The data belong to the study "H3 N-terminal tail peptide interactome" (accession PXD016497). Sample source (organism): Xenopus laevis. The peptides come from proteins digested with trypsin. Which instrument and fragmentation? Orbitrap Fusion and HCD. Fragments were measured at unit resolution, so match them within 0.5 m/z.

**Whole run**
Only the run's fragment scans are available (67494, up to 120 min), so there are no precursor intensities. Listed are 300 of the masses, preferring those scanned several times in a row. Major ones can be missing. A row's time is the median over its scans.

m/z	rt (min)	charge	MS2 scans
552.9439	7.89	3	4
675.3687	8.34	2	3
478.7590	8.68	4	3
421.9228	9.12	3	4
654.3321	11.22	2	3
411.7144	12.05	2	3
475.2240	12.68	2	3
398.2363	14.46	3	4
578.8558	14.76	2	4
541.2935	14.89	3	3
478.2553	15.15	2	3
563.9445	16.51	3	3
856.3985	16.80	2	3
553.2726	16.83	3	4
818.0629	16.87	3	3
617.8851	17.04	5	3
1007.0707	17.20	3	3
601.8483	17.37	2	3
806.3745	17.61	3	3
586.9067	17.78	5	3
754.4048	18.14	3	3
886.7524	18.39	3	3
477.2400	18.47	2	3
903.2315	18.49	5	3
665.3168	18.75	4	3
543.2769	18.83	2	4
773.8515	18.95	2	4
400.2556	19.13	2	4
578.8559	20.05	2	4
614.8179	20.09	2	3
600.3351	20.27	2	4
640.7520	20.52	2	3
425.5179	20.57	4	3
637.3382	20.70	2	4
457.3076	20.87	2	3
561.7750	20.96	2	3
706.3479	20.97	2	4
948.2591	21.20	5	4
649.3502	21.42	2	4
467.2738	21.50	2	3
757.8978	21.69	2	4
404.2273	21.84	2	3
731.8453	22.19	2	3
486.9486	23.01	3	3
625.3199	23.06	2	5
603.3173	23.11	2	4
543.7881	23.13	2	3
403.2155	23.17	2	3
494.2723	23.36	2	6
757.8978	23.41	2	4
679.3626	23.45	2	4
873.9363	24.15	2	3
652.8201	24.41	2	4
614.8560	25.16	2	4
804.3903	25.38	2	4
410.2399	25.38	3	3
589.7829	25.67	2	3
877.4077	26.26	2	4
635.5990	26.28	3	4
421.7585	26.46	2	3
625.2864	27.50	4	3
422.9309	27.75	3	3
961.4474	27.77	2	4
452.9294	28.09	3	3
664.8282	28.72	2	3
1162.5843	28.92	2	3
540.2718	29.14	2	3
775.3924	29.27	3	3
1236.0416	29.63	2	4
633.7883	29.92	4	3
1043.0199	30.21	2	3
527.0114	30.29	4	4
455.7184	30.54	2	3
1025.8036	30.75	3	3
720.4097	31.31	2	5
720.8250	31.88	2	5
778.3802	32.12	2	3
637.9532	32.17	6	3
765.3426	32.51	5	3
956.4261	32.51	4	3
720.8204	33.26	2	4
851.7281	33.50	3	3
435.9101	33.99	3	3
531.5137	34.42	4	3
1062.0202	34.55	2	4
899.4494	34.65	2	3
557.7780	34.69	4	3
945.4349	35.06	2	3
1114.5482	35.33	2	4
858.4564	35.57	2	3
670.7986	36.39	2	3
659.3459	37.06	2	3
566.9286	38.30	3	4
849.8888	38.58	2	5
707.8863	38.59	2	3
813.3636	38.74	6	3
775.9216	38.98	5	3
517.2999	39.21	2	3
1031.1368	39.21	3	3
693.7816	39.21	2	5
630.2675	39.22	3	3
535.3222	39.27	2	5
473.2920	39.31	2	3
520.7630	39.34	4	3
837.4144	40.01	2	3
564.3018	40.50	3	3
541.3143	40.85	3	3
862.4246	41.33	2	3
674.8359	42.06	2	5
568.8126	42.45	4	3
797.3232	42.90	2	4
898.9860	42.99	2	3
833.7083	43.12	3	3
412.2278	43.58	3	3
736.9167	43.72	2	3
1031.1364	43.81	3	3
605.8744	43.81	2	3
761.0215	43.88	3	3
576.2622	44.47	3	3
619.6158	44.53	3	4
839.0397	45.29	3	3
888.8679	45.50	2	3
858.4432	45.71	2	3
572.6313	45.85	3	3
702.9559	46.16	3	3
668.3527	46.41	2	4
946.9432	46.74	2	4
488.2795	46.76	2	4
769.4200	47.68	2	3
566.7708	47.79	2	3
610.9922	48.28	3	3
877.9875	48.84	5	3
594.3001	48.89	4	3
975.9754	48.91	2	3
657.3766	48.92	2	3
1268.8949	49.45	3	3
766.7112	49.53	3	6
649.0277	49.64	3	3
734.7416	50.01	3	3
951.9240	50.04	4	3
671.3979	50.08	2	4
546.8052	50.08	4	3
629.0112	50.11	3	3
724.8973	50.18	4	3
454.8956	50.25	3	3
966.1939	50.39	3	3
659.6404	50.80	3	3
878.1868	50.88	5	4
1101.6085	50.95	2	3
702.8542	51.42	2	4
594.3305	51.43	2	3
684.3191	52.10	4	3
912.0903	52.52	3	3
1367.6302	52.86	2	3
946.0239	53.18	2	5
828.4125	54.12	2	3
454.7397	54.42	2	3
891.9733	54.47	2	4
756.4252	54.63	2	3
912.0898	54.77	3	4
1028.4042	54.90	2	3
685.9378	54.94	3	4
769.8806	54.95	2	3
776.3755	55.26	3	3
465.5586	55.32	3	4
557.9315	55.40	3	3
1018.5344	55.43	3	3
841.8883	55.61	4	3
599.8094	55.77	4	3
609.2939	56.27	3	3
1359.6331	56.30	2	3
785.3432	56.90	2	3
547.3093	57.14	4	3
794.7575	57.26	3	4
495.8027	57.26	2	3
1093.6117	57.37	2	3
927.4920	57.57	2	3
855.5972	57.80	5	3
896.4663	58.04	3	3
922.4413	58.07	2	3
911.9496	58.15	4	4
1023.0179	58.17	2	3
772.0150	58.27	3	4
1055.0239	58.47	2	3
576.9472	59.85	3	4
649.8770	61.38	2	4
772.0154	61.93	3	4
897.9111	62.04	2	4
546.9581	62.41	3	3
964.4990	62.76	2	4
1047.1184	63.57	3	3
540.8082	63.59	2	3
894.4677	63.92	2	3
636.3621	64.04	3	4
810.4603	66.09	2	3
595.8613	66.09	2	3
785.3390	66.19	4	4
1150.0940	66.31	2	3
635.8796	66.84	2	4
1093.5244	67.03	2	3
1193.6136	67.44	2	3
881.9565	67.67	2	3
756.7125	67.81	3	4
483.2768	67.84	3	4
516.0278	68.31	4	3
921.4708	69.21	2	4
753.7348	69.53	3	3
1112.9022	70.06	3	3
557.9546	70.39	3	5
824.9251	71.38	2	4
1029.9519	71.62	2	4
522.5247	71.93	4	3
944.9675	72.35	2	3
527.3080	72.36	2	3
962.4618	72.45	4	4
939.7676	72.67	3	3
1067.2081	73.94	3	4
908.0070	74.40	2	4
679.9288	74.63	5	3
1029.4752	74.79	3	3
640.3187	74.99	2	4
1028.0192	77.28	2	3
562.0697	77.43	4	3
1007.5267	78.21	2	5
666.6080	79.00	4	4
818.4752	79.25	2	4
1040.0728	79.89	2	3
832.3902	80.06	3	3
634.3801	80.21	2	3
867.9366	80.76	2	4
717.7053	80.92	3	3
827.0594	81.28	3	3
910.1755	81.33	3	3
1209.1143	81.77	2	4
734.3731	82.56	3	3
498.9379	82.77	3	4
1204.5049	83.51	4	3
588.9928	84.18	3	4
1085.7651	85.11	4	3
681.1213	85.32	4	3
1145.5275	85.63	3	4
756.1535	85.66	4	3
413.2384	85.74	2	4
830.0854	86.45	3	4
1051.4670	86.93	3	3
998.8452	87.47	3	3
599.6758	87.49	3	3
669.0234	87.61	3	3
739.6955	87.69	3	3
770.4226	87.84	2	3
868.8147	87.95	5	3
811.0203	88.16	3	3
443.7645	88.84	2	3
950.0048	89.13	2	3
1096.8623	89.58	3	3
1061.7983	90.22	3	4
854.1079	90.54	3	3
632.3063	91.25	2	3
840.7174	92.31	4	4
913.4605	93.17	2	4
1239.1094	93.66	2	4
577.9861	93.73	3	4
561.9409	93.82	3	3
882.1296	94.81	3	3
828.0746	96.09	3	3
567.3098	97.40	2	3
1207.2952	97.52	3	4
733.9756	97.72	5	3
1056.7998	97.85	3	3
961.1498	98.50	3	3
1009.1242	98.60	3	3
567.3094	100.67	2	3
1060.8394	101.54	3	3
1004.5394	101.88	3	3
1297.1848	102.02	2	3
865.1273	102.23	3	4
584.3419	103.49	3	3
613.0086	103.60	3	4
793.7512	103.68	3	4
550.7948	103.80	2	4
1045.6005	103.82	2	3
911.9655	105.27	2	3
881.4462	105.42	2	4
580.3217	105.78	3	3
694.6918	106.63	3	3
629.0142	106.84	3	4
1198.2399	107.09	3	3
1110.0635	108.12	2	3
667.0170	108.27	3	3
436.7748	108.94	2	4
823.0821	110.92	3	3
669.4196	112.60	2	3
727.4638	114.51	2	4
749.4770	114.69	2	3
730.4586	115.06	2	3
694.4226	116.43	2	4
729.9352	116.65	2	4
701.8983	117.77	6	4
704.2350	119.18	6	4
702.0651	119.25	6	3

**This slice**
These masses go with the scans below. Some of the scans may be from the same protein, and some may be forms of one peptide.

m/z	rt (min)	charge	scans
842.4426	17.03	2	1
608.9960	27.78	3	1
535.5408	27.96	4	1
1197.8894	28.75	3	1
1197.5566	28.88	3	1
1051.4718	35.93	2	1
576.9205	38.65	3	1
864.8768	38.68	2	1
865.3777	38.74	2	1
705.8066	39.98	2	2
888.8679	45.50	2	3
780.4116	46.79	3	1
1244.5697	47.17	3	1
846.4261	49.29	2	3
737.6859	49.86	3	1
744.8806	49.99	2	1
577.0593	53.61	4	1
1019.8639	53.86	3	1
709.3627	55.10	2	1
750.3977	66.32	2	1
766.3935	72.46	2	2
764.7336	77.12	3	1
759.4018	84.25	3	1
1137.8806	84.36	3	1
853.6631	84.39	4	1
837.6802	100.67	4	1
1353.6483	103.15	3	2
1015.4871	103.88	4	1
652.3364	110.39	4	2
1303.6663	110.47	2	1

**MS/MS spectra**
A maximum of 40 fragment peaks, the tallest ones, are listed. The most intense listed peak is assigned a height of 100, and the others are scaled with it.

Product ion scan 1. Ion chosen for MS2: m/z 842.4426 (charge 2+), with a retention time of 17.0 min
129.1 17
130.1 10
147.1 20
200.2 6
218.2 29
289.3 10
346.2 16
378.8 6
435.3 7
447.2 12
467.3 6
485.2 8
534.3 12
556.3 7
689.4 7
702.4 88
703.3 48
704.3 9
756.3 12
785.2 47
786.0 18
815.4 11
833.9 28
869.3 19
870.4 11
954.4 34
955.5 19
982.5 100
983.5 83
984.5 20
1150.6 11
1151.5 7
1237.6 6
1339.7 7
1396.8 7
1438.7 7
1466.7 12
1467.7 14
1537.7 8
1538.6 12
Labelled peaks:
| m/z | ion |
|---|---|
| 147.1 | y1 +K |
| 218.2 | y2 +A |
| 289.3 | y3 +A |
| 346.2 | y4 +G |
| 447.2 | y5 +T |
| 534.3 | y6 +S |
| 702.4 | y8 +PA |
| 815.4 | y9 +I |
| 785.2 | y17^2 |
| 756.3 | b8 |
| 869.3 | b9 +I |
| 435.3 | b9^2 |
| 982.5 | b10 +I |
| 1150.6 | b12 +PA |
| 1237.6 | b13 +S |
| 1466.7 | b16 +TGA |
| 1537.7 | b17 +A |
| 129.1 | y1-H2O |
| 200.2 | y2-H2O |
| 689.4 | b15-H2O^2 |
| 1438.7 | a16 |
| 703.3 | y8 M+1 |
| 870.4 | b9 M+1 |
| 1151.5 | b12 M+1 |
Candidates:
1. DGRGAGQNIIPASTGAAK 99%
From: Glyceraldehyde-3-phosphate dehydrogenase (gapdh, P51469)

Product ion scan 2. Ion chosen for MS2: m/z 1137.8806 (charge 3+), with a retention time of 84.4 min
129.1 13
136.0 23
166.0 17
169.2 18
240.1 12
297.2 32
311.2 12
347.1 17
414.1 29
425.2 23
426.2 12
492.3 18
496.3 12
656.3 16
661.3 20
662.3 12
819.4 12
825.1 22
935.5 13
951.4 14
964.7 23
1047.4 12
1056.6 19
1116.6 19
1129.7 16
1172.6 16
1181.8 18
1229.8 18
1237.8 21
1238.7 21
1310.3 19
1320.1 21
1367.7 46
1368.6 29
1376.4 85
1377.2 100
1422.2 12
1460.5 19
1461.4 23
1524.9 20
Labelled peaks:
| m/z | ion |
|---|---|
| 166.0 | y1 +F |
| 661.3 | y6 |
| 414.1 | b3 +EFH |
| 656.3 | b5 +LE |
| 819.4 | b6 +Y |
| 964.7 | b15^2 |
| 1056.6 | b17^2 +PS |
| 1237.8 | b20^2 +TFN |
| 1376.4 | b22^2 +YN |
| 1460.5 | b24^2 +PA |
| 347.1 | y3-H2O |
| 1047.4 | b17-H2O^2 |
| 1310.3 | b21-H2O^2 |
| 136.0 | imm. Y |
Candidates:
1. EFHLEYDKLEERPQLPSTFNYNPAQQAF 90%
From: CCR4-NOT transcription complex subunit 2 (LOC443622, Q6GPN8)

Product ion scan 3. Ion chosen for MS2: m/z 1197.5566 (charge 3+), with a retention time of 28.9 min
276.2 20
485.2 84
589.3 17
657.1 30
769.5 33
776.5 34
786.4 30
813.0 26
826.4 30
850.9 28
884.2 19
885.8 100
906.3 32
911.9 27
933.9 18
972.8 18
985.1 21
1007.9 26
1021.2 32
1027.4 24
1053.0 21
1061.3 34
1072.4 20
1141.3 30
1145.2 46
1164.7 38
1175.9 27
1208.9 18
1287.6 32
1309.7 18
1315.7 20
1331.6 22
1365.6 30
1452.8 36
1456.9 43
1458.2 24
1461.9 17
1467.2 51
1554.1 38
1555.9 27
Labelled peaks:
| m/z | ion |
|---|---|
| 276.2 | y2 +TR |
| 589.3 | y6 |
| 906.3 | y9 +STE |
| 1021.2 | y10 +D |
| 1365.6 | y13 +NET |
| 1452.8 | y14 +S |
| 813.0 | y16^2 +TA |
| 1456.9 | y28^2 |
| 1554.1 | y30^2 +PP |
| 485.2 | b5 |
| 776.5 | b8 +PPP |
| 850.9 | b16^2 |
| 885.8 | b17^2 +A |
Candidates:
1. KSPGDPPPPPNETQQEAPVTASNETDSTEAANGTR 90%
From: AT-rich interactive domain-containing protein 1A (LOC108707477, A0A8J0UCR6)

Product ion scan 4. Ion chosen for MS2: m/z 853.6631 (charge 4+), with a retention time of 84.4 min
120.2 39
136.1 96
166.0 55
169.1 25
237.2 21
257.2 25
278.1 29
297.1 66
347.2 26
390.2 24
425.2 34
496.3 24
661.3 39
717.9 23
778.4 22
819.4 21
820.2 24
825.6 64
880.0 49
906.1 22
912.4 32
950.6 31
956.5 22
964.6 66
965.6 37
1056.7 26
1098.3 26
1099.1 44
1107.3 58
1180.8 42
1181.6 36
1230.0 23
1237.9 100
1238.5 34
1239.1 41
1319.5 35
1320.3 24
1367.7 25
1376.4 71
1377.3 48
The same neutral mass as scan 2, in a different charge state and at about the same time. The peaks in common include that scan's b6, b15^2, b17^2, b20^2, b22^2, y1 and y6.
Labelled peaks:
| m/z | ion |
|---|---|
| 166.0 | y1 +F |
| 237.2 | y2 +A |
| 661.3 | y6 |
| 819.4 | b6 |
| 964.6 | b15^2 |
| 1056.7 | b17^2 +PS |
| 1107.3 | b18^2 +T |
| 1180.8 | b19^2 +F |
| 1237.9 | b20^2 +N |
| 825.6 | b20^3 |
| 1319.5 | b21^2 +Y |
| 880.0 | b21^3 |
| 1376.4 | b22^2 +N |
| 347.2 | y3-H2O |
| 1098.3 | b18-H2O^2 |
| 120.2 | imm. F |
| 136.1 | imm. Y |
Candidates:
1. EFHLEYDKLEERPQLPSTFNYNPAQQAF 90%
From: CCR4-NOT transcription complex subunit 2 (LOC443622, Q6GPN8)

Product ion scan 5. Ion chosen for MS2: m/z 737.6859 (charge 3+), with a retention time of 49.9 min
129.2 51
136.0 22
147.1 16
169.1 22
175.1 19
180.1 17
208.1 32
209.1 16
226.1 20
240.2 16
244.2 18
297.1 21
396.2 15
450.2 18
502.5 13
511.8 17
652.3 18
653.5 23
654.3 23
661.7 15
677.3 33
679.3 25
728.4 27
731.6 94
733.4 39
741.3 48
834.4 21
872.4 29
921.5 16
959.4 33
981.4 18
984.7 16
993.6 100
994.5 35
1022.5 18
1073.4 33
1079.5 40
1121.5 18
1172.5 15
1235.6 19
Labelled peaks:
| m/z | ion |
|---|---|
| 175.1 | y1 +R |
| 450.2 | y4 +GMS |
| 654.3 | y6 +GF |
| 741.3 | y7 +S |
| 872.4 | y8 +M |
| 959.4 | y9 +S |
| 1073.4 | y10 +N |
| 1172.5 | y11 +V |
| 993.6 | y18^2 |
| 226.1 | b2 +QP |
| 396.2 | b7^2 |
| 244.2 | y2-H2O |
| 984.7 | y18-H2O^2 |
| 208.1 | b2-H2O |
| 677.3 | b6-NH3 |
| 921.5 | b8-NH3 |
| 1022.5 | b9-NH3 |
| 731.6 | parent-H2O^3 |
Candidates:
1. QPPSRQPFTVNSMSGFGMSR 99%
From: CCR4-NOT transcription complex subunit 2 (LOC443622, Q6GPN8)

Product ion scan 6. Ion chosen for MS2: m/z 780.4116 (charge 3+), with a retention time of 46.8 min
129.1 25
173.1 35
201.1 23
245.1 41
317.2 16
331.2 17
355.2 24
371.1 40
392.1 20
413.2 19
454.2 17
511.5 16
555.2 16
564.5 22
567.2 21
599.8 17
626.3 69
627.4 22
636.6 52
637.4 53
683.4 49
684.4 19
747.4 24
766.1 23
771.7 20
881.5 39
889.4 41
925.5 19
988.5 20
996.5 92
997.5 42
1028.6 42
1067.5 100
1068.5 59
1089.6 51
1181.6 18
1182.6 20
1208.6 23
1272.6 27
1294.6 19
Labelled peaks:
| m/z | ion |
|---|---|
| 413.2 | y3 +HEK |
| 683.4 | y6 +GVN |
| 1028.6 | y9 +FVV |
| 1272.6 | y11 +PM[Oxidation] |
| 636.6 | y11^2 |
| 355.2 | b3 +RVV |
| 555.2 | b5 +IS |
| 996.5 | b10 |
| 1067.5 | b11 +A |
| 1294.6 | b13-NH3 |
| 129.1 | a1 or y1-H2O |
| 626.3 | y5 or b6 |
| 881.5 | y8 or b9 |
| 684.4 | y6 M+1 |
| 997.5 | b10 M+1 |
| 1068.5 | b11 M+1 |
Candidates:
1. RVVISAPSADAPM[Oxidation]FVVGVNHEK 85%
2. something unlisted 15%
From: Glyceraldehyde-3-phosphate dehydrogenase (gapdh, P51469)

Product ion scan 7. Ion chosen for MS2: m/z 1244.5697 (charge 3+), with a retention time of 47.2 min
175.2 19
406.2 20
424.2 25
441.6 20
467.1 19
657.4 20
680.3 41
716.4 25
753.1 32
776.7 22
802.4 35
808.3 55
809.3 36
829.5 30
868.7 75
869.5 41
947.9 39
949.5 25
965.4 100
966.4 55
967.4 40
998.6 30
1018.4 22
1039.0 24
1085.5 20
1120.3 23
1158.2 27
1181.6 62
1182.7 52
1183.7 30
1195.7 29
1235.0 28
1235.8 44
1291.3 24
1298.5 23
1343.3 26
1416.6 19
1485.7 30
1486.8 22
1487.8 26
Labelled peaks:
| m/z | ion |
|---|---|
| 424.2 | y3 +NYK |
| 680.3 | y5 +QQ |
| 808.3 | y6 +Q |
| 1181.6 | y9 +PLY |
| 776.7 | y12^2 +QQN |
| 802.4 | b7 |
| 965.4 | b8 +Y |
| 406.2 | y3-H2O |
| 716.4 | b13-H2O^2 |
| 868.7 | b17^2 or y14^2 |
| 998.6 | y16^2 or b19^2 |
| 809.3 | y6 M+1 |
| 966.4 | b8 M+1 |
| 1182.7 | y9 M+1 |
Candidates:
1. HDSYGNQYPTQGTAAGSPYPSQQNPLYQQQNYK via the M+1 peak 85%
2. something unlisted 15%
From: AT-rich interactive domain-containing protein 1A (LOC108707477, A0A8J0UCR6)

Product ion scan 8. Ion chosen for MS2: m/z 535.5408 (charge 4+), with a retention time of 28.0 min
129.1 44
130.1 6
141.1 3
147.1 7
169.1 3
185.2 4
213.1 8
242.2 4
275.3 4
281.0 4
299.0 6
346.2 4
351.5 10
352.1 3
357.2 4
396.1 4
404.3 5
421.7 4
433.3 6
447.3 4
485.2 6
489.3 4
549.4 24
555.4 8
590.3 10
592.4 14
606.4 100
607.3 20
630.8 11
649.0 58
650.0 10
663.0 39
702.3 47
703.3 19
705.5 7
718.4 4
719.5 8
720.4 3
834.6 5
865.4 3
Compared with scan 1, this peptide measures about 455.26 Da heavier. The peaks in common include scan 1's y1, y4, y5 and y8. Moved by the same mass, divided by the ion's charge: scan 1's b9^2 to 663.0 (b12^2 here).
Labelled peaks:
| m/z | ion |
|---|---|
| 147.1 | y1 +K |
| 346.2 | y4 +GAA |
| 447.3 | y5 +T |
| 702.3 | y8 +PAS |
| 485.2 | b9^2 |
| 549.4 | b10^2 +Q |
| 606.4 | b11^2 +N |
| 663.0 | b12^2 +I |
| 719.5 | b13^2 +I |
| 129.1 | y1-H2O |
| 703.3 | y8 M+1 |
Candidates:
1. LWRDGRGAGQNIIPASTGAAK 90%
From: Glyceraldehyde-3-phosphate dehydrogenase (gapdh, P51469)

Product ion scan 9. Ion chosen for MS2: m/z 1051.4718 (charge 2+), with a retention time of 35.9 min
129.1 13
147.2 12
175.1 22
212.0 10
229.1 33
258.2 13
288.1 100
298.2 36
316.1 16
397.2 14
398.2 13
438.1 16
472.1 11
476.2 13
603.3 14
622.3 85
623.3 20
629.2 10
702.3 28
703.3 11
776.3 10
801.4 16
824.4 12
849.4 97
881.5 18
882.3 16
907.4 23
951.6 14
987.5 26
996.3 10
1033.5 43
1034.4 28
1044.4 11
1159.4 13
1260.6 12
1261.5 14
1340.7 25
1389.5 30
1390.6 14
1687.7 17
Labelled peaks:
| m/z | ion |
|---|---|
| 147.2 | y1 +K |
| 438.1 | y3 +YQ |
| 622.3 | y5 +PS |
| 881.5 | y8 +GSD |
| 996.3 | y9 +D |
| 1159.4 | y10 +Y |
| 1260.6 | y11 +T |
| 1389.5 | y12 +E |
| 1687.7 | y15 +GLQ |
| 229.1 | b2 +NN |
| 316.1 | b3 +S |
| 472.1 | b5 +VG |
| 129.1 | y1-H2O |
| 258.2 | y2-NH3 |
| 212.0 | b2-NH3 |
| 298.2 | b3-H2O |
| 397.2 | b4-H2O |
| 1261.5 | b12-NH3 |
| 288.1 | a3 |
| 824.4 | y7 or b8-H2O |
| 623.3 | y5 M+1 |
| 1390.6 | y12 M+1 |
Candidates:
1. NNSVGLQETYDGSDPSYQK 99%
From: AT-rich interactive domain-containing protein 1A (LOC108707477, A0A8J0UCR6)

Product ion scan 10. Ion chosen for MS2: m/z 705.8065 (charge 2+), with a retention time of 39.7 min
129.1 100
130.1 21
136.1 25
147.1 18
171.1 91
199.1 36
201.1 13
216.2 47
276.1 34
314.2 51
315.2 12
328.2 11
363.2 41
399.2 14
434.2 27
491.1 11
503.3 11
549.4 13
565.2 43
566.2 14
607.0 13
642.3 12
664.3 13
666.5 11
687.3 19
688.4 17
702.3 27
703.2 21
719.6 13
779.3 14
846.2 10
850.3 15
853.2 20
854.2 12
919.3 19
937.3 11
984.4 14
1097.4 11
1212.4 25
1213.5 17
Labelled peaks:
| m/z | ion |
|---|---|
| 276.1 | y2 +KE |
| 363.2 | y3 +S |
| 434.2 | y4 +A |
| 565.2 | y5 +M |
| 702.3 | y6 +H |
| 853.2 | y7 +C[Trioxidation] |
| 984.4 | y8 +M |
| 1097.4 | y9 +L |
| 549.4 | y9^2 |
| 1212.4 | y10 +D |
| 199.1 | b2 +VV |
| 314.2 | b3 +D |
| 846.2 | b7 |
| 171.1 | a2 |
| 399.2 | a4 |
| 566.2 | y5 M+1 |
| 854.2 | y7 M+1 |
| 1213.5 | y10 M+1 |
Candidates:
1. VVDLMC[Trioxidation]HMASKE 90%
From: a variant or close relative of Glyceraldehyde-3-phosphate dehydrogenase (gapdh, P51469)

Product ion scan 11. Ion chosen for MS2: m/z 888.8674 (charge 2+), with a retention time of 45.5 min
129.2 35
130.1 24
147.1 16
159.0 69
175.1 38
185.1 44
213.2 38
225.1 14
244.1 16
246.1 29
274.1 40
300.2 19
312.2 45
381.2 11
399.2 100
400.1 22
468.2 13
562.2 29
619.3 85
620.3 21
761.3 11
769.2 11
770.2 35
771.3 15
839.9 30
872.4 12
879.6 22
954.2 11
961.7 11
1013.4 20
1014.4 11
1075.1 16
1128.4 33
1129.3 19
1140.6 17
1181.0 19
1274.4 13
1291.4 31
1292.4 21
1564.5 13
Labelled peaks:
| m/z | ion |
|---|---|
| 175.1 | y1 +R |
| 312.2 | y2 +H |
| 399.2 | y3 +S |
| 562.2 | y4 +Y |
| 619.3 | y5 +G |
| 770.2 | y6 +C[Trioxidation] |
| 1013.4 | y8 +NE |
| 1128.4 | y9 +D |
| 1291.4 | y10 +Y |
| 1564.5 | y12 +SW |
| 213.2 | b2 +LV |
| 300.2 | b3 +S |
| 381.2 | y3-H2O |
| 1274.4 | y10-NH3 |
| 468.2 | b4-H2O |
| 185.1 | a2 |
| 879.6 | parent-H2O^2 |
| 159.0 | imm. W |
| 400.1 | y3 M+1 |
| 620.3 | y5 M+1 |
| 771.3 | y6 M+1 |
| 1014.4 | y8 M+1 |
| 1129.3 | y9 M+1 |
| 1292.4 | y10 M+1 |
Candidates:
1. LVSWYDNEC[Trioxidation]GYSHR 90%
From: a variant or close relative of Glyceraldehyde-3-phosphate dehydrogenase (gapdh, P51469)

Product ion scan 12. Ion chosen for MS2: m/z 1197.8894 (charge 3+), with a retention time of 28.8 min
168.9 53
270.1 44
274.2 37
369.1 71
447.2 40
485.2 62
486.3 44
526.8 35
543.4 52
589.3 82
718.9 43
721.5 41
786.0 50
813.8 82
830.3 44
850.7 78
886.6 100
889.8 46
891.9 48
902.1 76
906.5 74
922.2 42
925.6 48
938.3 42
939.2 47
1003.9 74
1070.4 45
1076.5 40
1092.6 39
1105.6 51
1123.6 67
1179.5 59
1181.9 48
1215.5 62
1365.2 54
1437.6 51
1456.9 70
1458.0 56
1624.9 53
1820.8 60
Labelled peaks:
| m/z | ion |
|---|---|
| 447.2 | y4 |
| 589.3 | y6 +AA |
| 906.5 | y9 +STE |
| 1624.9 | y16 |
| 1820.8 | y18 +PV |
| 1456.9 | y28^2 |
| 485.2 | b5 |
| 786.0 | b15^2 |
| 850.7 | b16^2 +E |
| 1070.4 | b21^2 |
| 1437.6 | b28^2 |
| 925.6 | b18-H2O^2 |
Candidates:
1. KSPGDPPPPPNETQQEAPVTASNETDSTEAANGTR via the M+1 peak 85%
2. something unlisted 15%
From: AT-rich interactive domain-containing protein 1A (LOC108707477, A0A8J0UCR6)

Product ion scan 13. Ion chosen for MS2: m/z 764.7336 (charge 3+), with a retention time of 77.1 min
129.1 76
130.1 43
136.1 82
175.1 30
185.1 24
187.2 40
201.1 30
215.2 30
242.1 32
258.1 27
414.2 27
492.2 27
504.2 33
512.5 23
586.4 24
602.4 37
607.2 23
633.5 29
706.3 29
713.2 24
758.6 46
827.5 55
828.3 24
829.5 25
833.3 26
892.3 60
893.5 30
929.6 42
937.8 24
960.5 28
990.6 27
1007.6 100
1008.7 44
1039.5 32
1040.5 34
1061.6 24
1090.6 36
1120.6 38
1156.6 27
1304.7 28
Labelled peaks:
| m/z | ion |
|---|---|
| 175.1 | y1 +R |
| 492.2 | y4 +LTC |
| 607.2 | y5 +D |
| 706.3 | y6 +V |
| 892.3 | y8 +SV |
| 937.8 | y17^2 |
| 1039.5 | y19^2 +GM[Oxidation] |
| 215.2 | b2 +IT |
| 187.2 | a2 |
| 893.5 | y8 M+1 |
Candidates:
1. ITGM[Oxidation]AFRVPTPNVSVVDLTCR 99%
From: Glyceraldehyde-3-phosphate dehydrogenase (gapdh, P51469)

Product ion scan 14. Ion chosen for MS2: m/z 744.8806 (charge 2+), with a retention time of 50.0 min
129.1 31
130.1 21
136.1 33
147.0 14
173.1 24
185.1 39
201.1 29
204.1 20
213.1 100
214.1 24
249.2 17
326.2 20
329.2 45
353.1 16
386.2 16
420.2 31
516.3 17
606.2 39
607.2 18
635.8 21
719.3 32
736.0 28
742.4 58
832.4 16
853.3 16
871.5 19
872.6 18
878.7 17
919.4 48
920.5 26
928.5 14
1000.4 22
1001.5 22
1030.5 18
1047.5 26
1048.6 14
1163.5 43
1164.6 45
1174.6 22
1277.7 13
Labelled peaks:
| m/z | ion |
|---|---|
| 147.0 | y1 +K |
| 204.1 | y2 +G |
| 420.2 | y4 +SE |
| 606.2 | y6 +GE |
| 719.3 | y7 +L |
| 832.4 | y8 +L |
| 919.4 | y9 +S |
| 1047.5 | y10 +Q |
| 201.1 | b2 +AE |
| 329.2 | b3 +Q |
| 129.1 | y1-H2O |
| 1030.5 | y10-NH3 |
| 635.8 | y12-H2O^2 |
| 173.1 | a2 |
| 736.0 | parent-H2O^2 |
| 607.2 | y6 M+1 |
| 920.5 | y9 M+1 |
| 1048.6 | y10 M+1 |
Candidates:
1. AEQLQSLLGESEGK 99%
From: WD repeat-containing protein 18 (wdr18.S, Q4QR01)

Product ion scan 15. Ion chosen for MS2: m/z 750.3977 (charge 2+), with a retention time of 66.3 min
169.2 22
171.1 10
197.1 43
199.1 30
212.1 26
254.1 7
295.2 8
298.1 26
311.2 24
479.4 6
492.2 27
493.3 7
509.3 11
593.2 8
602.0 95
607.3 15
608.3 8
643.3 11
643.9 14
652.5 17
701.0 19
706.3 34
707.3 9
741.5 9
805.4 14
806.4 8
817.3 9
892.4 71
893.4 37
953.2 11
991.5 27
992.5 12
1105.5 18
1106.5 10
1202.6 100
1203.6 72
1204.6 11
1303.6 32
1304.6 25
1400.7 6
Relative to scan 13, this peptide measures about 792.40 Da lighter. Recurring here: scan 13's y5, y6 and y8.
Labelled peaks:
| m/z | ion |
|---|---|
| 607.3 | y5 |
| 706.3 | y6 +V |
| 805.4 | y7 +V |
| 892.4 | y8 +S |
| 991.5 | y9 +V |
| 1105.5 | y10 +N |
| 1202.6 | y11 +P |
| 602.0 | y11^2 |
| 1303.6 | y12 +T |
| 652.5 | y12^2 |
| 1400.7 | y13 +P |
| 701.0 | y13^2 |
| 197.1 | b2 +VP |
| 298.1 | b3 +T |
| 509.3 | b5 +PN |
| 608.3 | b6 +V |
| 643.3 | y12-H2O^2 |
| 169.2 | a2 |
| 492.2 | y4 or b5-NH3 |
| 741.5 | parent-H2O^2 |
| 707.3 | y6 M+1 |
| 806.4 | y7 M+1 |
| 992.5 | y9 M+1 |
| 1106.5 | y10 M+1 |
| 1203.6 | y11 M+1 |
| 1304.6 | y12 M+1 |
Candidates:
1. VPTPNVSVVDLTCR 99%
From: Glyceraldehyde-3-phosphate dehydrogenase (gapdh, P51469)

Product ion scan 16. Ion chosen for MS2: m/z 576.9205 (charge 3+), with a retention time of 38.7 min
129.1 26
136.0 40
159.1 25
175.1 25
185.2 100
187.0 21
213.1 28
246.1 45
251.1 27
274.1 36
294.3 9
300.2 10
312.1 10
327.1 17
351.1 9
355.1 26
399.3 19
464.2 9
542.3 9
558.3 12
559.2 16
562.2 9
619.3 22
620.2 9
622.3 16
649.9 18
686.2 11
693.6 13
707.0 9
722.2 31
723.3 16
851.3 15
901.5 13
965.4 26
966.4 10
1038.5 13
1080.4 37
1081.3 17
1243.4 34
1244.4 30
Against scan 11, this peptide measures about 47.98 Da lighter. Shared peaks include that scan's b2, b3, y1, y2, y3, y4 and y5. Moved by the same mass: scan 11's y6 to 722.2, y8 to 965.4, y9 to 1080.4, y10 to 1243.4.
Labelled peaks:
| m/z | ion |
|---|---|
| 175.1 | y1 +R |
| 312.1 | y2 +H |
| 399.3 | y3 +S |
| 562.2 | y4 +Y |
| 619.3 | y5 +G |
| 722.2 | y6 +C |
| 851.3 | y7 +E |
| 965.4 | y8 +N |
| 1080.4 | y9 +D |
| 1243.4 | y10 +Y |
| 622.3 | y10^2 |
| 213.1 | b2 +LV |
| 300.2 | b3 +S |
| 185.2 | a2 |
| 136.0 | imm. Y |
| 159.1 | imm. W |
| 620.2 | y5 M+1 |
| 723.3 | y6 M+1 |
| 966.4 | y8 M+1 |
| 1081.3 | y9 M+1 |
| 1244.4 | y10 M+1 |
Candidates:
1. LVSWYDNECGYSHR 99%
From: a variant or close relative of Glyceraldehyde-3-phosphate dehydrogenase (gapdh, P51469)

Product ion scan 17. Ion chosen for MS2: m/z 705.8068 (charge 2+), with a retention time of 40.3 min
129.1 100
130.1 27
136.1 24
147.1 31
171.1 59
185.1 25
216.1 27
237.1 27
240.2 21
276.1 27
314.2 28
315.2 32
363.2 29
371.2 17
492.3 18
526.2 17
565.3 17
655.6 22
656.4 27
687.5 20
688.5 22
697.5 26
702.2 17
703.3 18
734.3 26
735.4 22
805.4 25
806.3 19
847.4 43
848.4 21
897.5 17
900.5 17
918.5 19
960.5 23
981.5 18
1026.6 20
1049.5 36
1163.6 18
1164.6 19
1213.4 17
Labelled peaks:
| m/z | ion |
|---|---|
| 276.1 | y2 +KE |
| 363.2 | y3 +S |
| 565.3 | y5 +MA |
| 702.2 | y6 +H |
| 656.4 | y11^2 |
| 314.2 | b3 +VVD |
| 171.1 | a2 |
Candidates:
1. VVDLMC[Trioxidation]HMASKE 35%
2. something unlisted 65%
From: a variant or close relative of Glyceraldehyde-3-phosphate dehydrogenase (gapdh, P51469), if the peptide is right

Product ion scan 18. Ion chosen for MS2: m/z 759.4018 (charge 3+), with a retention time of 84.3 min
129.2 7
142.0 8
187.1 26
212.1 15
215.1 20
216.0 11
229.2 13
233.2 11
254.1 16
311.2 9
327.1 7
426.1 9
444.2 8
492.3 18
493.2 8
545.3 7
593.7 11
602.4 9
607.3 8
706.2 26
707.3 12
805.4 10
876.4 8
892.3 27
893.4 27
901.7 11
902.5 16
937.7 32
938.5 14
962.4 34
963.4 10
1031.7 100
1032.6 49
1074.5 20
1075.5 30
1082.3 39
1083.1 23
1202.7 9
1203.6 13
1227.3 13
Compared with scan 13, the neutral mass is about 16.00 Da lighter. Shared peaks include scan 13's b2, y4, y5, y6, y8 and y17^2. Shifted by that mass, divided by the ion's charge: scan 13's y19^2 to 1031.7.
Labelled peaks:
| m/z | ion |
|---|---|
| 492.3 | y4 |
| 607.3 | y5 +D |
| 706.2 | y6 +V |
| 805.4 | y7 +V |
| 892.3 | y8 +S |
| 1202.7 | y11 +PNV |
| 937.7 | y17^2 |
| 1031.7 | y19^2 +GM |
| 1082.3 | y20^2 +T |
| 215.1 | b2 +IT |
| 311.2 | b6^2 |
| 876.4 | b8 +RV |
| 1074.5 | b10 +PT |
| 545.3 | y10-NH3^2 |
| 254.1 | b3-H2O |
| 187.1 | a2 |
| 493.2 | y4 M+1 |
| 707.3 | y6 M+1 |
Candidates:
1. ITGMAFRVPTPNVSVVDLTCR 99%
From: Glyceraldehyde-3-phosphate dehydrogenase (gapdh, P51469)

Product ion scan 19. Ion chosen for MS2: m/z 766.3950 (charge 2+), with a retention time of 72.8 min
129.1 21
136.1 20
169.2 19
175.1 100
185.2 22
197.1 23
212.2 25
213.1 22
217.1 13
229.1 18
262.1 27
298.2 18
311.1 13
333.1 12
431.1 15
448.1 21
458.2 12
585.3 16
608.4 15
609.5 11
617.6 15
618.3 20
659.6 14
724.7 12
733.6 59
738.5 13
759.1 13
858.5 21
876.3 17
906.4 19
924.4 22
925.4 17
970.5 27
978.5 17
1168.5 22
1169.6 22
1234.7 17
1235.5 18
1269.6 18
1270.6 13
Labelled peaks:
| m/z | ion |
|---|---|
| 175.1 | y1 +R |
| 738.5 | y6 |
| 924.4 | y8 +SV |
| 1234.7 | y11 +PNV |
| 618.3 | y11^2 |
| 197.1 | b2 +VP |
| 298.2 | b3 +T |
| 608.4 | b6 +PNV |
| 906.4 | y8-H2O |
| 169.2 | a2 |
Candidates:
1. VPTPNVSVVDLTC[Dioxidation]R 30%
2. something unlisted 70%
From: Glyceraldehyde-3-phosphate dehydrogenase (gapdh, P51469), if the peptide is right

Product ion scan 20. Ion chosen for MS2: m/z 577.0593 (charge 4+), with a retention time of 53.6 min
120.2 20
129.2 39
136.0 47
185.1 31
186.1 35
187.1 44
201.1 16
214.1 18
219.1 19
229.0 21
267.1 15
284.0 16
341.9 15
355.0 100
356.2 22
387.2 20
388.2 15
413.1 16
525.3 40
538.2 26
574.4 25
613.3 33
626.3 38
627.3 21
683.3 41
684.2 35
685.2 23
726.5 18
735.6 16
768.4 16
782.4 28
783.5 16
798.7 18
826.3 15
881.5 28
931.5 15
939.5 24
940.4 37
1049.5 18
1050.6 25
Labelled peaks:
| m/z | ion |
|---|---|
| 413.1 | y3 +HEK |
| 626.3 | y5 +VN |
| 683.3 | y6 +G |
| 782.4 | y7 +V |
| 613.3 | y18^3 |
| 1049.5 | b11 |
| 525.3 | b11^2 |
| 538.2 | b5-NH3 |
| 881.5 | y8 or b9 |
| 120.2 | imm. F |
| 627.3 | y5 M+1 |
| 783.5 | y7 M+1 |
Candidates:
1. RVVISAPSAD[Dehydrated]APMFVVGVNHEK 20%
2. RVVISAPS[Dehydrated]ADAPMFVVGVNHEK 10%
3. RVVIS[Dehydrated]APSADAPMFVVGVNHEK 5%
4. something unlisted 65%
The peaks do not settle the modification site.
From: Glyceraldehyde-3-phosphate dehydrogenase (gapdh, P51469), if the peptide is right

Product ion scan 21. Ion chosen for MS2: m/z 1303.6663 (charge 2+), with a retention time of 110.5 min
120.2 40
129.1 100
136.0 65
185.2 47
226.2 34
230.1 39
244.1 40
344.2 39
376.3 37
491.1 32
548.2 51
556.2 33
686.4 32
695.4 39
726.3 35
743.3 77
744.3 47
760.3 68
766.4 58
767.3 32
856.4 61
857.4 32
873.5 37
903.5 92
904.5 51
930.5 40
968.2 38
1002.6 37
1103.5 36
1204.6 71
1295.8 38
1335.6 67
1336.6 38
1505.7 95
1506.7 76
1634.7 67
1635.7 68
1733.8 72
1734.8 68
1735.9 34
Labelled peaks:
| m/z | ion |
|---|---|
| 376.3 | y3 +TQK |
| 548.2 | y5 +TA |
| 695.4 | y6 +F |
| 766.4 | y7 +A |
| 903.5 | y8 +H |
| 1002.6 | y9 +V |
| 1103.5 | y10 +T |
| 1204.6 | y11 +T |
| 1335.6 | y12 +M |
| 1505.7 | y14 +GL |
| 1634.7 | y15 +E |
| 1733.8 | y16 +V |
| 556.2 | b5 |
| 760.3 | b7 +FG |
| 873.5 | b8 +I |
| 129.1 | y1-H2O |
| 743.3 | b7-NH3 |
| 856.4 | b8-NH3 |
| 185.2 | a2 |
| 120.2 | imm. F |
| 744.3 | b7-NH3 M+1 |
| 767.3 | y7 M+1 |
| 857.4 | b8-NH3 M+1 |
| 904.5 | y8 M+1 |
| 1336.6 | y12 M+1 |
| 1506.7 | y14 M+1 |
| 1635.7 | y15 M+1 |
| 1734.8 | y16 M+1 |
Candidates:
1. VINDNFGIVEGLMTTVHAFTATQK 99%
From: Glyceraldehyde-3-phosphate dehydrogenase (gapdh, P51469)

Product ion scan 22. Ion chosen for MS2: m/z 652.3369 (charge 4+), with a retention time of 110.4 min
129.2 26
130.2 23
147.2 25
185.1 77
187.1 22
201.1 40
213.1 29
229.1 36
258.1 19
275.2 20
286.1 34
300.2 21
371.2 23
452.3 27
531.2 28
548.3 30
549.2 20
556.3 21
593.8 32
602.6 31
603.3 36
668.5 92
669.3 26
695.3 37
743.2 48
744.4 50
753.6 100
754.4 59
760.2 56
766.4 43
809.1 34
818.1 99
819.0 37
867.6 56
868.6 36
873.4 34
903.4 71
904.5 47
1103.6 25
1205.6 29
The same neutral mass as scan 21, in a different charge state and at about the same time. Shared peaks include scan 21's b5, b7, b8, y5, y6, y7, y8 and y10.
Labelled peaks:
| m/z | ion |
|---|---|
| 147.2 | y1 +K |
| 275.2 | y2 +Q |
| 548.3 | y5 +TAT |
| 695.3 | y6 +F |
| 766.4 | y7 +A |
| 903.4 | y8 +H |
| 452.3 | y8^2 |
| 1103.6 | y10 +TV |
| 668.5 | y12^2 +MT |
| 753.6 | y14^2 +GL |
| 818.1 | y15^2 +E |
| 867.6 | y16^2 +V |
| 213.1 | b2 +VI |
| 556.3 | b5 +NDN |
| 760.2 | b7 +FG |
| 873.4 | b8 +I |
| 258.1 | y2-NH3 |
| 531.2 | y5-NH3 |
| 185.1 | a2 |
| 129.2 | y1-H2O or y2-H2O^2 |
| 904.5 | y8 M+1 |
Candidates:
1. VINDNFGIVEGLMTTVHAFTATQK 99%
From: Glyceraldehyde-3-phosphate dehydrogenase (gapdh, P51469)

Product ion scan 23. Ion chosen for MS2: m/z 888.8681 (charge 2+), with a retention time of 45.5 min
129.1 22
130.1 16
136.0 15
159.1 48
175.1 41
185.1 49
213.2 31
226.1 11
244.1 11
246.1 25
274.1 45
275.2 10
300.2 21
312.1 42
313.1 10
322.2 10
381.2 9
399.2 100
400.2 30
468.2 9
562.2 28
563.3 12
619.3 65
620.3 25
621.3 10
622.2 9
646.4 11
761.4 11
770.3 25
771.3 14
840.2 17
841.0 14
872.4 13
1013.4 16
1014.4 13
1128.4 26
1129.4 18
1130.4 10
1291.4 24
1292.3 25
The same precursor as scan 11 and at about the same time. The peaks in common include that scan's y2, y3, y4, y5, y6, y8, y9 and y10.
Labelled peaks:
| m/z | ion |
|---|---|
| 175.1 | y1 +R |
| 312.1 | y2 +H |
| 399.2 | y3 +S |
| 562.2 | y4 +Y |
| 619.3 | y5 +G |
| 770.3 | y6 +C[Trioxidation] |
| 1013.4 | y8 +NE |
| 1128.4 | y9 +D |
| 1291.4 | y10 +Y |
| 646.4 | y10^2 |
| 213.2 | b2 +LV |
| 300.2 | b3 +S |
| 381.2 | y3-H2O |
| 468.2 | b4-H2O |
| 185.1 | a2 |
| 136.0 | imm. Y |
| 159.1 | imm. W |
| 400.2 | y3 M+1 |
| 563.3 | y4 M+1 |
| 620.3 | y5 M+1 |
| 771.3 | y6 M+1 |
| 1014.4 | y8 M+1 |
| 1129.4 | y9 M+1 |
Candidates:
1. LVSWYDNEC[Trioxidation]GYSHR 90%
From: a variant or close relative of Glyceraldehyde-3-phosphate dehydrogenase (gapdh, P51469)

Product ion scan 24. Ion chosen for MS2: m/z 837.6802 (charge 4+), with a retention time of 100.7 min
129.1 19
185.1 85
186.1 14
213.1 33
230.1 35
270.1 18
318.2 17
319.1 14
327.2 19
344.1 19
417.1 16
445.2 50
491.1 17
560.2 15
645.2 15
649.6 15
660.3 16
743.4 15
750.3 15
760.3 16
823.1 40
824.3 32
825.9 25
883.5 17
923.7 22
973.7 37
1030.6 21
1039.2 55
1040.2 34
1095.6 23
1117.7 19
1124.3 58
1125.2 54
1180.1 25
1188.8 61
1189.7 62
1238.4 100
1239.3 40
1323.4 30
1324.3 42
Compared with scan 22, the neutral mass is about 741.37 Da heavier. Recurring here: scan 22's b2. Shifted by that mass, divided by the ion's charge: scan 22's y8^2 to 823.1 (y16^2 here), y12^2 to 1039.2 (y20^2 here), y14^2 to 1124.3 (y22^2 here), y16^2 to 1238.4 (y24^2 here).
Labelled peaks:
| m/z | ion |
|---|---|
| 445.2 | y5 |
| 560.2 | y6 +D |
| 1117.7 | y11 |
| 645.2 | y13^2 +TA |
| 823.1 | y16^2 +HAF |
| 973.7 | y19^2 +TTV |
| 649.6 | y19^3 |
| 1039.2 | y20^2 +M |
| 1095.6 | y21^2 +L |
| 1124.3 | y22^2 +G |
| 1238.4 | y24^2 +VE |
| 825.9 | y24^3 |
| 1323.4 | y26^2 +GI |
| 213.1 | b2 +VI |
| 327.2 | b3 +N |
| 129.1 | y1-H2O |
| 185.1 | a2 |
| 743.4 | y8-NH3 or b7-NH3 |
| 760.3 | y8 or b7 |
| 1180.1 | y23-NH3^2 or y23-H2O^2 |
| 1188.8 | y23^2 or y12 |
Candidates:
1. VINDNFGIVEGLMTTVHAFTATQKTVDGPSGK 90%
From: Glyceraldehyde-3-phosphate dehydrogenase (gapdh, P51469)

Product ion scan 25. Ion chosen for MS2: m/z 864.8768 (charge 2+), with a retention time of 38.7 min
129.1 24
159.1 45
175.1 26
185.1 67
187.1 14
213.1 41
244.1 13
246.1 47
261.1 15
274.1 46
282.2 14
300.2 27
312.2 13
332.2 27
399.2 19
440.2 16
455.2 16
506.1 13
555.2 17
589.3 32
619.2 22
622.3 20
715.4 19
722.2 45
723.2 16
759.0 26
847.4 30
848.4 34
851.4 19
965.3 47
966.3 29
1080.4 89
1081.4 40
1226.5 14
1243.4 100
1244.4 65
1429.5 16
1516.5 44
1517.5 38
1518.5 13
The same neutral mass as scan 16, in a different charge state and at about the same time. Recurring here: scan 16's y3, y5, y6, y7, y8, y9, y10 and y10^2.
Labelled peaks:
| m/z | ion |
|---|---|
| 175.1 | y1 +R |
| 312.2 | y2 +H |
| 399.2 | y3 +S |
| 619.2 | y5 +GY |
| 722.2 | y6 +C |
| 851.4 | y7 +E |
| 965.3 | y8 +N |
| 1080.4 | y9 +D |
| 1243.4 | y10 +Y |
| 622.3 | y10^2 |
| 1429.5 | y11 +W |
| 715.4 | y11^2 |
| 1516.5 | y12 +S |
| 759.0 | y12^2 |
| 213.1 | b2 +LV |
| 300.2 | b3 +S |
| 1226.5 | y10-NH3 |
| 282.2 | b3-H2O |
| 185.1 | a2 |
| 159.1 | imm. W |
| 723.2 | y6 M+1 |
| 966.3 | y8 M+1 |
| 1081.4 | y9 M+1 |
| 1244.4 | y10 M+1 |
| 1517.5 | y12 M+1 |
Candidates:
1. LVSWYDNECGYSHR 99%
From: a variant or close relative of Glyceraldehyde-3-phosphate dehydrogenase (gapdh, P51469)

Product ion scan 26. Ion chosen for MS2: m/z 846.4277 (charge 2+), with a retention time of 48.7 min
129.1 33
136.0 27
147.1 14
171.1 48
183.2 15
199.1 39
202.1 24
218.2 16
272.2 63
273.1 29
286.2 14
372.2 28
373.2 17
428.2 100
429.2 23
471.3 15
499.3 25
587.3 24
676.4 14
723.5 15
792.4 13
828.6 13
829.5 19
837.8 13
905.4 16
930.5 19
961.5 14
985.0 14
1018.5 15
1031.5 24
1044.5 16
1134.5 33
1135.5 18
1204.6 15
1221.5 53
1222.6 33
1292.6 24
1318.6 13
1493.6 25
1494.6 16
Labelled peaks:
| m/z | ion |
|---|---|
| 147.1 | y1 +K |
| 218.2 | y2 +A |
| 428.2 | y4 +PL |
| 499.3 | y5 +A |
| 829.5 | y8 +NCL |
| 930.5 | y9 +T |
| 1031.5 | y10 +T |
| 1134.5 | y11 +C |
| 1221.5 | y12 +S |
| 1292.6 | y13 +A |
| 1493.6 | y15 +SN |
| 199.1 | b2 +VV |
| 286.2 | b3 +S |
| 471.3 | b5 +NA |
| 129.1 | y1-H2O |
| 1204.6 | y12-NH3 |
| 171.1 | a2 |
| 372.2 | a4 |
| 429.2 | y4 M+1 |
| 1135.5 | y11 M+1 |
| 1222.6 | y12 M+1 |
| 1494.6 | y15 M+1 |
Candidates:
1. VVSNASCTTNCLAPLAK 99%
From: Glyceraldehyde-3-phosphate dehydrogenase (gapdh, P51469)

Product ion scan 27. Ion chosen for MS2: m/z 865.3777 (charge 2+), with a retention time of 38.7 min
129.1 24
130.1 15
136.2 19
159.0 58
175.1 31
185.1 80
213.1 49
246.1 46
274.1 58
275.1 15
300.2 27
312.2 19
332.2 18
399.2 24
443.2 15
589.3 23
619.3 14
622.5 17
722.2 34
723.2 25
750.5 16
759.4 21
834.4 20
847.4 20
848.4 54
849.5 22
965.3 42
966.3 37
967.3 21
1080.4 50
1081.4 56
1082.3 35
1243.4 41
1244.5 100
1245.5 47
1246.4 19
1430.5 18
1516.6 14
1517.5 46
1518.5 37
Labelled peaks:
| m/z | ion |
|---|---|
| 175.1 | y1 +R |
| 312.2 | y2 +H |
| 399.2 | y3 +S |
| 619.3 | y5 +GY |
| 722.2 | y6 +C |
| 965.3 | y8 +NE |
| 1080.4 | y9 +D |
| 1243.4 | y10 +Y |
| 622.5 | y10^2 |
| 1516.6 | y12 +SW |
| 213.1 | b2 +LV |
| 300.2 | b3 +S |
| 185.1 | a2 |
| 136.2 | imm. Y |
| 159.0 | imm. W |
Candidates:
1. LVSWYDNECGYSHR via the M+1 peak 98%
From: a variant or close relative of Glyceraldehyde-3-phosphate dehydrogenase (gapdh, P51469)

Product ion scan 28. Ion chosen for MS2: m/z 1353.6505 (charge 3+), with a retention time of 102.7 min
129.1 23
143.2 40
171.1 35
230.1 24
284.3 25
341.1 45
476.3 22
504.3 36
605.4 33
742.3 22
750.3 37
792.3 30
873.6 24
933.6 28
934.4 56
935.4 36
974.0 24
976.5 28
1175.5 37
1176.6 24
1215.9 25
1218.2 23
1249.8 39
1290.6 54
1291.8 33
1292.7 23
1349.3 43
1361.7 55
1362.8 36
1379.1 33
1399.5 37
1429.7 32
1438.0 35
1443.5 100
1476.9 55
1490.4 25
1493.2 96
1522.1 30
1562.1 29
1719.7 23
Labelled peaks:
| m/z | ion |
|---|---|
| 750.3 | y6 |
| 934.4 | y8 +AL |
| 1175.5 | y11 +AGI |
| 1290.6 | y12 +D |
| 1361.7 | y13 +A |
| 1476.9 | y14 +D |
| 1218.2 | y23^2 |
| 1349.3 | y25^2 +DF |
| 1399.5 | y26^2 +T |
| 933.6 | y26^3 |
| 1443.5 | y27^2 +S |
| 171.1 | b2 +GI |
| 284.3 | b3 +L |
| 341.1 | b4 +G |
| 504.3 | b5 +Y |
| 605.4 | b6 +T |
| 976.5 | b9 +QDQ |
| 129.1 | y1-H2O |
| 143.2 | a2 |
| 476.3 | a5 |
| 1719.7 | y16-NH3 or y32-NH3^2 |
| 935.4 | y8 M+1 |
| 1176.6 | y11 M+1 |
Candidates:
1. GILGYTQDQVVSTDFNGDTHSSIFDADAGIALNENFVK 90%
From: Glyceraldehyde-3-phosphate dehydrogenase (gapdh, P51469)

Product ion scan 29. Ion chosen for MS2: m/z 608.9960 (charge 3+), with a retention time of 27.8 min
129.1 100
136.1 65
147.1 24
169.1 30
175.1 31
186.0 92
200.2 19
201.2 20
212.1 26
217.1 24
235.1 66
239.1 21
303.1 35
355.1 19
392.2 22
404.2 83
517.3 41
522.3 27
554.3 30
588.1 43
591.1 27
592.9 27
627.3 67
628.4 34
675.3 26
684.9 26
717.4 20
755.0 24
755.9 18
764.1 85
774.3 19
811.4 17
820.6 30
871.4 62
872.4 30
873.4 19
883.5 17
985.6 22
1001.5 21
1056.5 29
Labelled peaks:
| m/z | ion |
|---|---|
| 147.1 | y1 +K |
| 355.1 | y3 +HA |
| 627.3 | y7 |
| 774.3 | y8 +F |
| 871.4 | y9 +P |
| 985.6 | y10 +N |
| 1056.5 | y11 +A |
| 592.9 | y12^2 +K |
| 684.9 | y14^2 +AL |
| 764.1 | y16^2 +GT |
| 820.6 | y17^2 +L |
| 186.0 | b2 +AN |
| 129.1 | y1-H2O |
| 200.2 | y2-H2O |
| 201.2 | y2-NH3 |
| 755.0 | y16-H2O^2 |
| 811.4 | y17-H2O^2 |
| 169.1 | b2-NH3 |
| 517.3 | b11-H2O^2 |
| 872.4 | y9 M+1 |
Candidates:
1. ANLGTALKANPFGGASHAK 99%
From: Small ribosomal subunit protein uS12 (rps23.S, Q6AZL9)

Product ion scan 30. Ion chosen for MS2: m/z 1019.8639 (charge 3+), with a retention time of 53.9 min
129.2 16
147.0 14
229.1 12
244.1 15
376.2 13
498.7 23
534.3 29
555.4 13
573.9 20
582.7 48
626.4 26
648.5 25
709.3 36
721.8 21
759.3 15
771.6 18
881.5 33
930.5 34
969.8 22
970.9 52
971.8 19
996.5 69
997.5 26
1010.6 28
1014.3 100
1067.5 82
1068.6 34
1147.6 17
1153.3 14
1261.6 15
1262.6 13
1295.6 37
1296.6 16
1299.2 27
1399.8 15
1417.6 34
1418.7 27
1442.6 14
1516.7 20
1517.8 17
Against scan 6, the neutral mass is about 718.36 Da heavier. The peaks in common include that scan's b5, b10 and b11.
Labelled peaks:
| m/z | ion |
|---|---|
| 147.0 | y1 +K |
| 1010.6 | y8 |
| 1261.6 | y10 +NH |
| 1417.6 | y12 +GV |
| 709.3 | y12^2 |
| 1516.7 | y13 +V |
| 555.4 | b5 |
| 626.4 | b6 +A |
| 996.5 | b10 |
| 498.7 | b10^2 |
| 1067.5 | b11 +A |
| 534.3 | b11^2 |
| 648.5 | b13^2 +PM |
| 1442.6 | b14 +F |
| 721.8 | b14^2 |
| 771.6 | b15^2 +V |
| 1153.3 | b22^2 |
| 1299.2 | b24^2 +YE |
| 1399.8 | b26^2 +NS |
| 582.7 | b12^2 or y15-H2O^3 |
| 881.5 | y7 or b9 |
| 1147.6 | y9 or b12-NH3 |
| 1295.6 | b13 or y24^2 |
| 997.5 | b10 M+1 |
| 1068.6 | b11 M+1 |
| 1262.6 | y10 M+1 |
| 1418.7 | y12 M+1 |
| 1517.8 | y13 M+1 |
Candidates:
1. RVVISAPSADAPMFVVGVNHEKYENSLK 99%
From: Glyceraldehyde-3-phosphate dehydrogenase (gapdh, P51469)

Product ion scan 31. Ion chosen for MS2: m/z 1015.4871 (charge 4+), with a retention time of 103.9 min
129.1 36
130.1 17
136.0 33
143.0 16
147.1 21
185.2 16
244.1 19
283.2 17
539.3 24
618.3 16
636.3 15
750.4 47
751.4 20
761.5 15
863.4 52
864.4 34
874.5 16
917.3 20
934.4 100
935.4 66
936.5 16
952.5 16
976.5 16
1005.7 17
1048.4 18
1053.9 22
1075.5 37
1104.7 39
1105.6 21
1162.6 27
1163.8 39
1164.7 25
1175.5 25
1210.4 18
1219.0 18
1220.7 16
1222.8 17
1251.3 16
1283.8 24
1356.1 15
Same neutral mass as scan 28, in a different charge state. Shared peaks include scan 28's b9, y6, y8 and y11.
Labelled peaks:
| m/z | ion |
|---|---|
| 147.1 | y1 +K |
| 636.3 | y5 |
| 750.4 | y6 +N |
| 863.4 | y7 +L |
| 934.4 | y8 +A |
| 1104.7 | y10 +GI |
| 1175.5 | y11 +A |
| 976.5 | b9 |
| 1219.0 | b23^2 |
| 129.1 | y1-H2O |
| 618.3 | y5-H2O |
| 143.0 | a2 |
| 136.0 | imm. Y |
| 751.4 | y6 M+1 |
| 864.4 | y7 M+1 |
| 935.4 | y8 M+1 |
| 1105.6 | y10 M+1 |
Candidates:
1. GILGYTQDQVVSTDFNGDTHSSIFDADAGIALNENFVK 90%
From: Glyceraldehyde-3-phosphate dehydrogenase (gapdh, P51469)

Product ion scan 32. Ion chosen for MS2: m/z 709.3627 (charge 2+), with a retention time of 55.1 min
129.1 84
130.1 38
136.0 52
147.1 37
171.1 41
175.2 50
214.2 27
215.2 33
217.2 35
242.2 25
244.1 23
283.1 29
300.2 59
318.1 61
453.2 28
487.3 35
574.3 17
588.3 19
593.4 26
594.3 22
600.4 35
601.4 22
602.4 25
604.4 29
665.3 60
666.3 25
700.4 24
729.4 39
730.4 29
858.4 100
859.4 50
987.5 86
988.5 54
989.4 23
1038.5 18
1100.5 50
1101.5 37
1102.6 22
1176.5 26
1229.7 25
Labelled peaks:
| m/z | ion |
|---|---|
| 175.2 | y1 +R |
| 487.3 | y4 +NVV |
| 600.4 | y5 +L |
| 729.4 | y6 +E |
| 858.4 | y7 +E |
| 987.5 | y8 +E |
| 1100.5 | y9 +L |
| 1229.7 | y10 +E |
| 318.1 | b3 +TSE |
| 171.1 | b2-H2O |
| 300.2 | b3-H2O |
| 700.4 | parent-H2O^2 |
| 859.4 | y7 M+1 |
| 988.5 | y8 M+1 |
| 1101.5 | y9 M+1 |
Candidates:
1. TSELEEELNVVR 99%
From: WD repeat-containing protein 18 (wdr18.S, Q4QR01)

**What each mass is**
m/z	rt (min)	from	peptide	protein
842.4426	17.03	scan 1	DGRGAGQNIIPASTGAAK	gapdh
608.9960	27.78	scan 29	ANLGTALKANPFGGASHAK	rps23.S
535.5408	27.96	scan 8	LWRDGRGAGQNIIPASTGAAK	gapdh
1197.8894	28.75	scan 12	KSPGDPPPPPNETQQEAPVTASNETDSTEAANGTR via the M+1 peak	AT-rich interactive domain-containing protein 1A (A0A8J0UCR6)
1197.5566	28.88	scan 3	KSPGDPPPPPNETQQEAPVTASNETDSTEAANGTR	AT-rich interactive domain-containing protein 1A (A0A8J0UCR6)
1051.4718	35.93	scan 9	NNSVGLQETYDGSDPSYQK	AT-rich interactive domain-containing protein 1A (A0A8J0UCR6)
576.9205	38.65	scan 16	LVSWYDNECGYSHR	a variant or close relative of gapdh
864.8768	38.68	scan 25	LVSWYDNECGYSHR	a variant or close relative of gapdh
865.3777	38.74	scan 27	LVSWYDNECGYSHR via the M+1 peak	a variant or close relative of gapdh
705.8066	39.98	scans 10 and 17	VVDLMC[Trioxidation]HMASKE	a variant or close relative of gapdh
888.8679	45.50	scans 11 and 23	LVSWYDNEC[Trioxidation]GYSHR	a variant or close relative of gapdh
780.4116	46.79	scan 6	RVVISAPSADAPM[Oxidation]FVVGVNHEK	gapdh
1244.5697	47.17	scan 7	HDSYGNQYPTQGTAAGSPYPSQQNPLYQQQNYK via the M+1 peak	AT-rich interactive domain-containing protein 1A (A0A8J0UCR6)
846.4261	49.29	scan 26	VVSNASCTTNCLAPLAK	gapdh
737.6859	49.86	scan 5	QPPSRQPFTVNSMSGFGMSR	CCR4-NOT transcription complex subunit 2 (Q6GPN8)
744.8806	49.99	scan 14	AEQLQSLLGESEGK	wdr18.S
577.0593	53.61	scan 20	RVVISAPSAD[Dehydrated]APMFVVGVNHEK (only a guess)	gapdh, if the peptide is right
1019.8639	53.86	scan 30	RVVISAPSADAPMFVVGVNHEKYENSLK	gapdh
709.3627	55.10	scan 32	TSELEEELNVVR	wdr18.S
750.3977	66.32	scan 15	VPTPNVSVVDLTCR	gapdh
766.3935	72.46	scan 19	VPTPNVSVVDLTC[Dioxidation]R (only a guess)	gapdh, if the peptide is right
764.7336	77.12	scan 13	ITGM[Oxidation]AFRVPTPNVSVVDLTCR	gapdh
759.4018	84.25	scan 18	ITGMAFRVPTPNVSVVDLTCR	gapdh
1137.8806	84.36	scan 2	EFHLEYDKLEERPQLPSTFNYNPAQQAF	CCR4-NOT transcription complex subunit 2 (Q6GPN8)
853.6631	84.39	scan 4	EFHLEYDKLEERPQLPSTFNYNPAQQAF	CCR4-NOT transcription complex subunit 2 (Q6GPN8)
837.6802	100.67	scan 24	VINDNFGIVEGLMTTVHAFTATQKTVDGPSGK	gapdh
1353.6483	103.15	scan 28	GILGYTQDQVVSTDFNGDTHSSIFDADAGIALNENFVK	gapdh
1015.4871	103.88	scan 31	GILGYTQDQVVSTDFNGDTHSSIFDADAGIALNENFVK	gapdh
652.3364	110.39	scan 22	VINDNFGIVEGLMTTVHAFTATQK	gapdh
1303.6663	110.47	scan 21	VINDNFGIVEGLMTTVHAFTATQK	gapdh

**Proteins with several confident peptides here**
- Scans 1, 6, 8, 10, 11, 13, 15, 16, 18, 21, 22, 23, 24, 25, 26, 27, 28, 30 and 31: 12 peptides of Glyceraldehyde-3-phosphate dehydrogenase (gapdh, P51469) or of its close relatives. Scans 17, 19 and 20 may belong here too.
- Scans 2, 4 and 5: 2 peptides of CCR4-NOT transcription complex subunit 2 (LOC443622, Q6GPN8). These scans cover residues 180-199 and 514-541 of its 541 residues.
- Scans 3, 7, 9 and 12: 3 peptides of AT-rich interactive domain-containing protein 1A (LOC108707477, A0A8J0UCR6). These scans cover residues 25-59, 991-1009 and 1127-1159 of its 2052 residues.
- Scans 14 and 32: 2 peptides of WD repeat-containing protein 18 (wdr18.S, Q4QR01). These scans cover residues 374-387 and 400-411 of its 428 residues.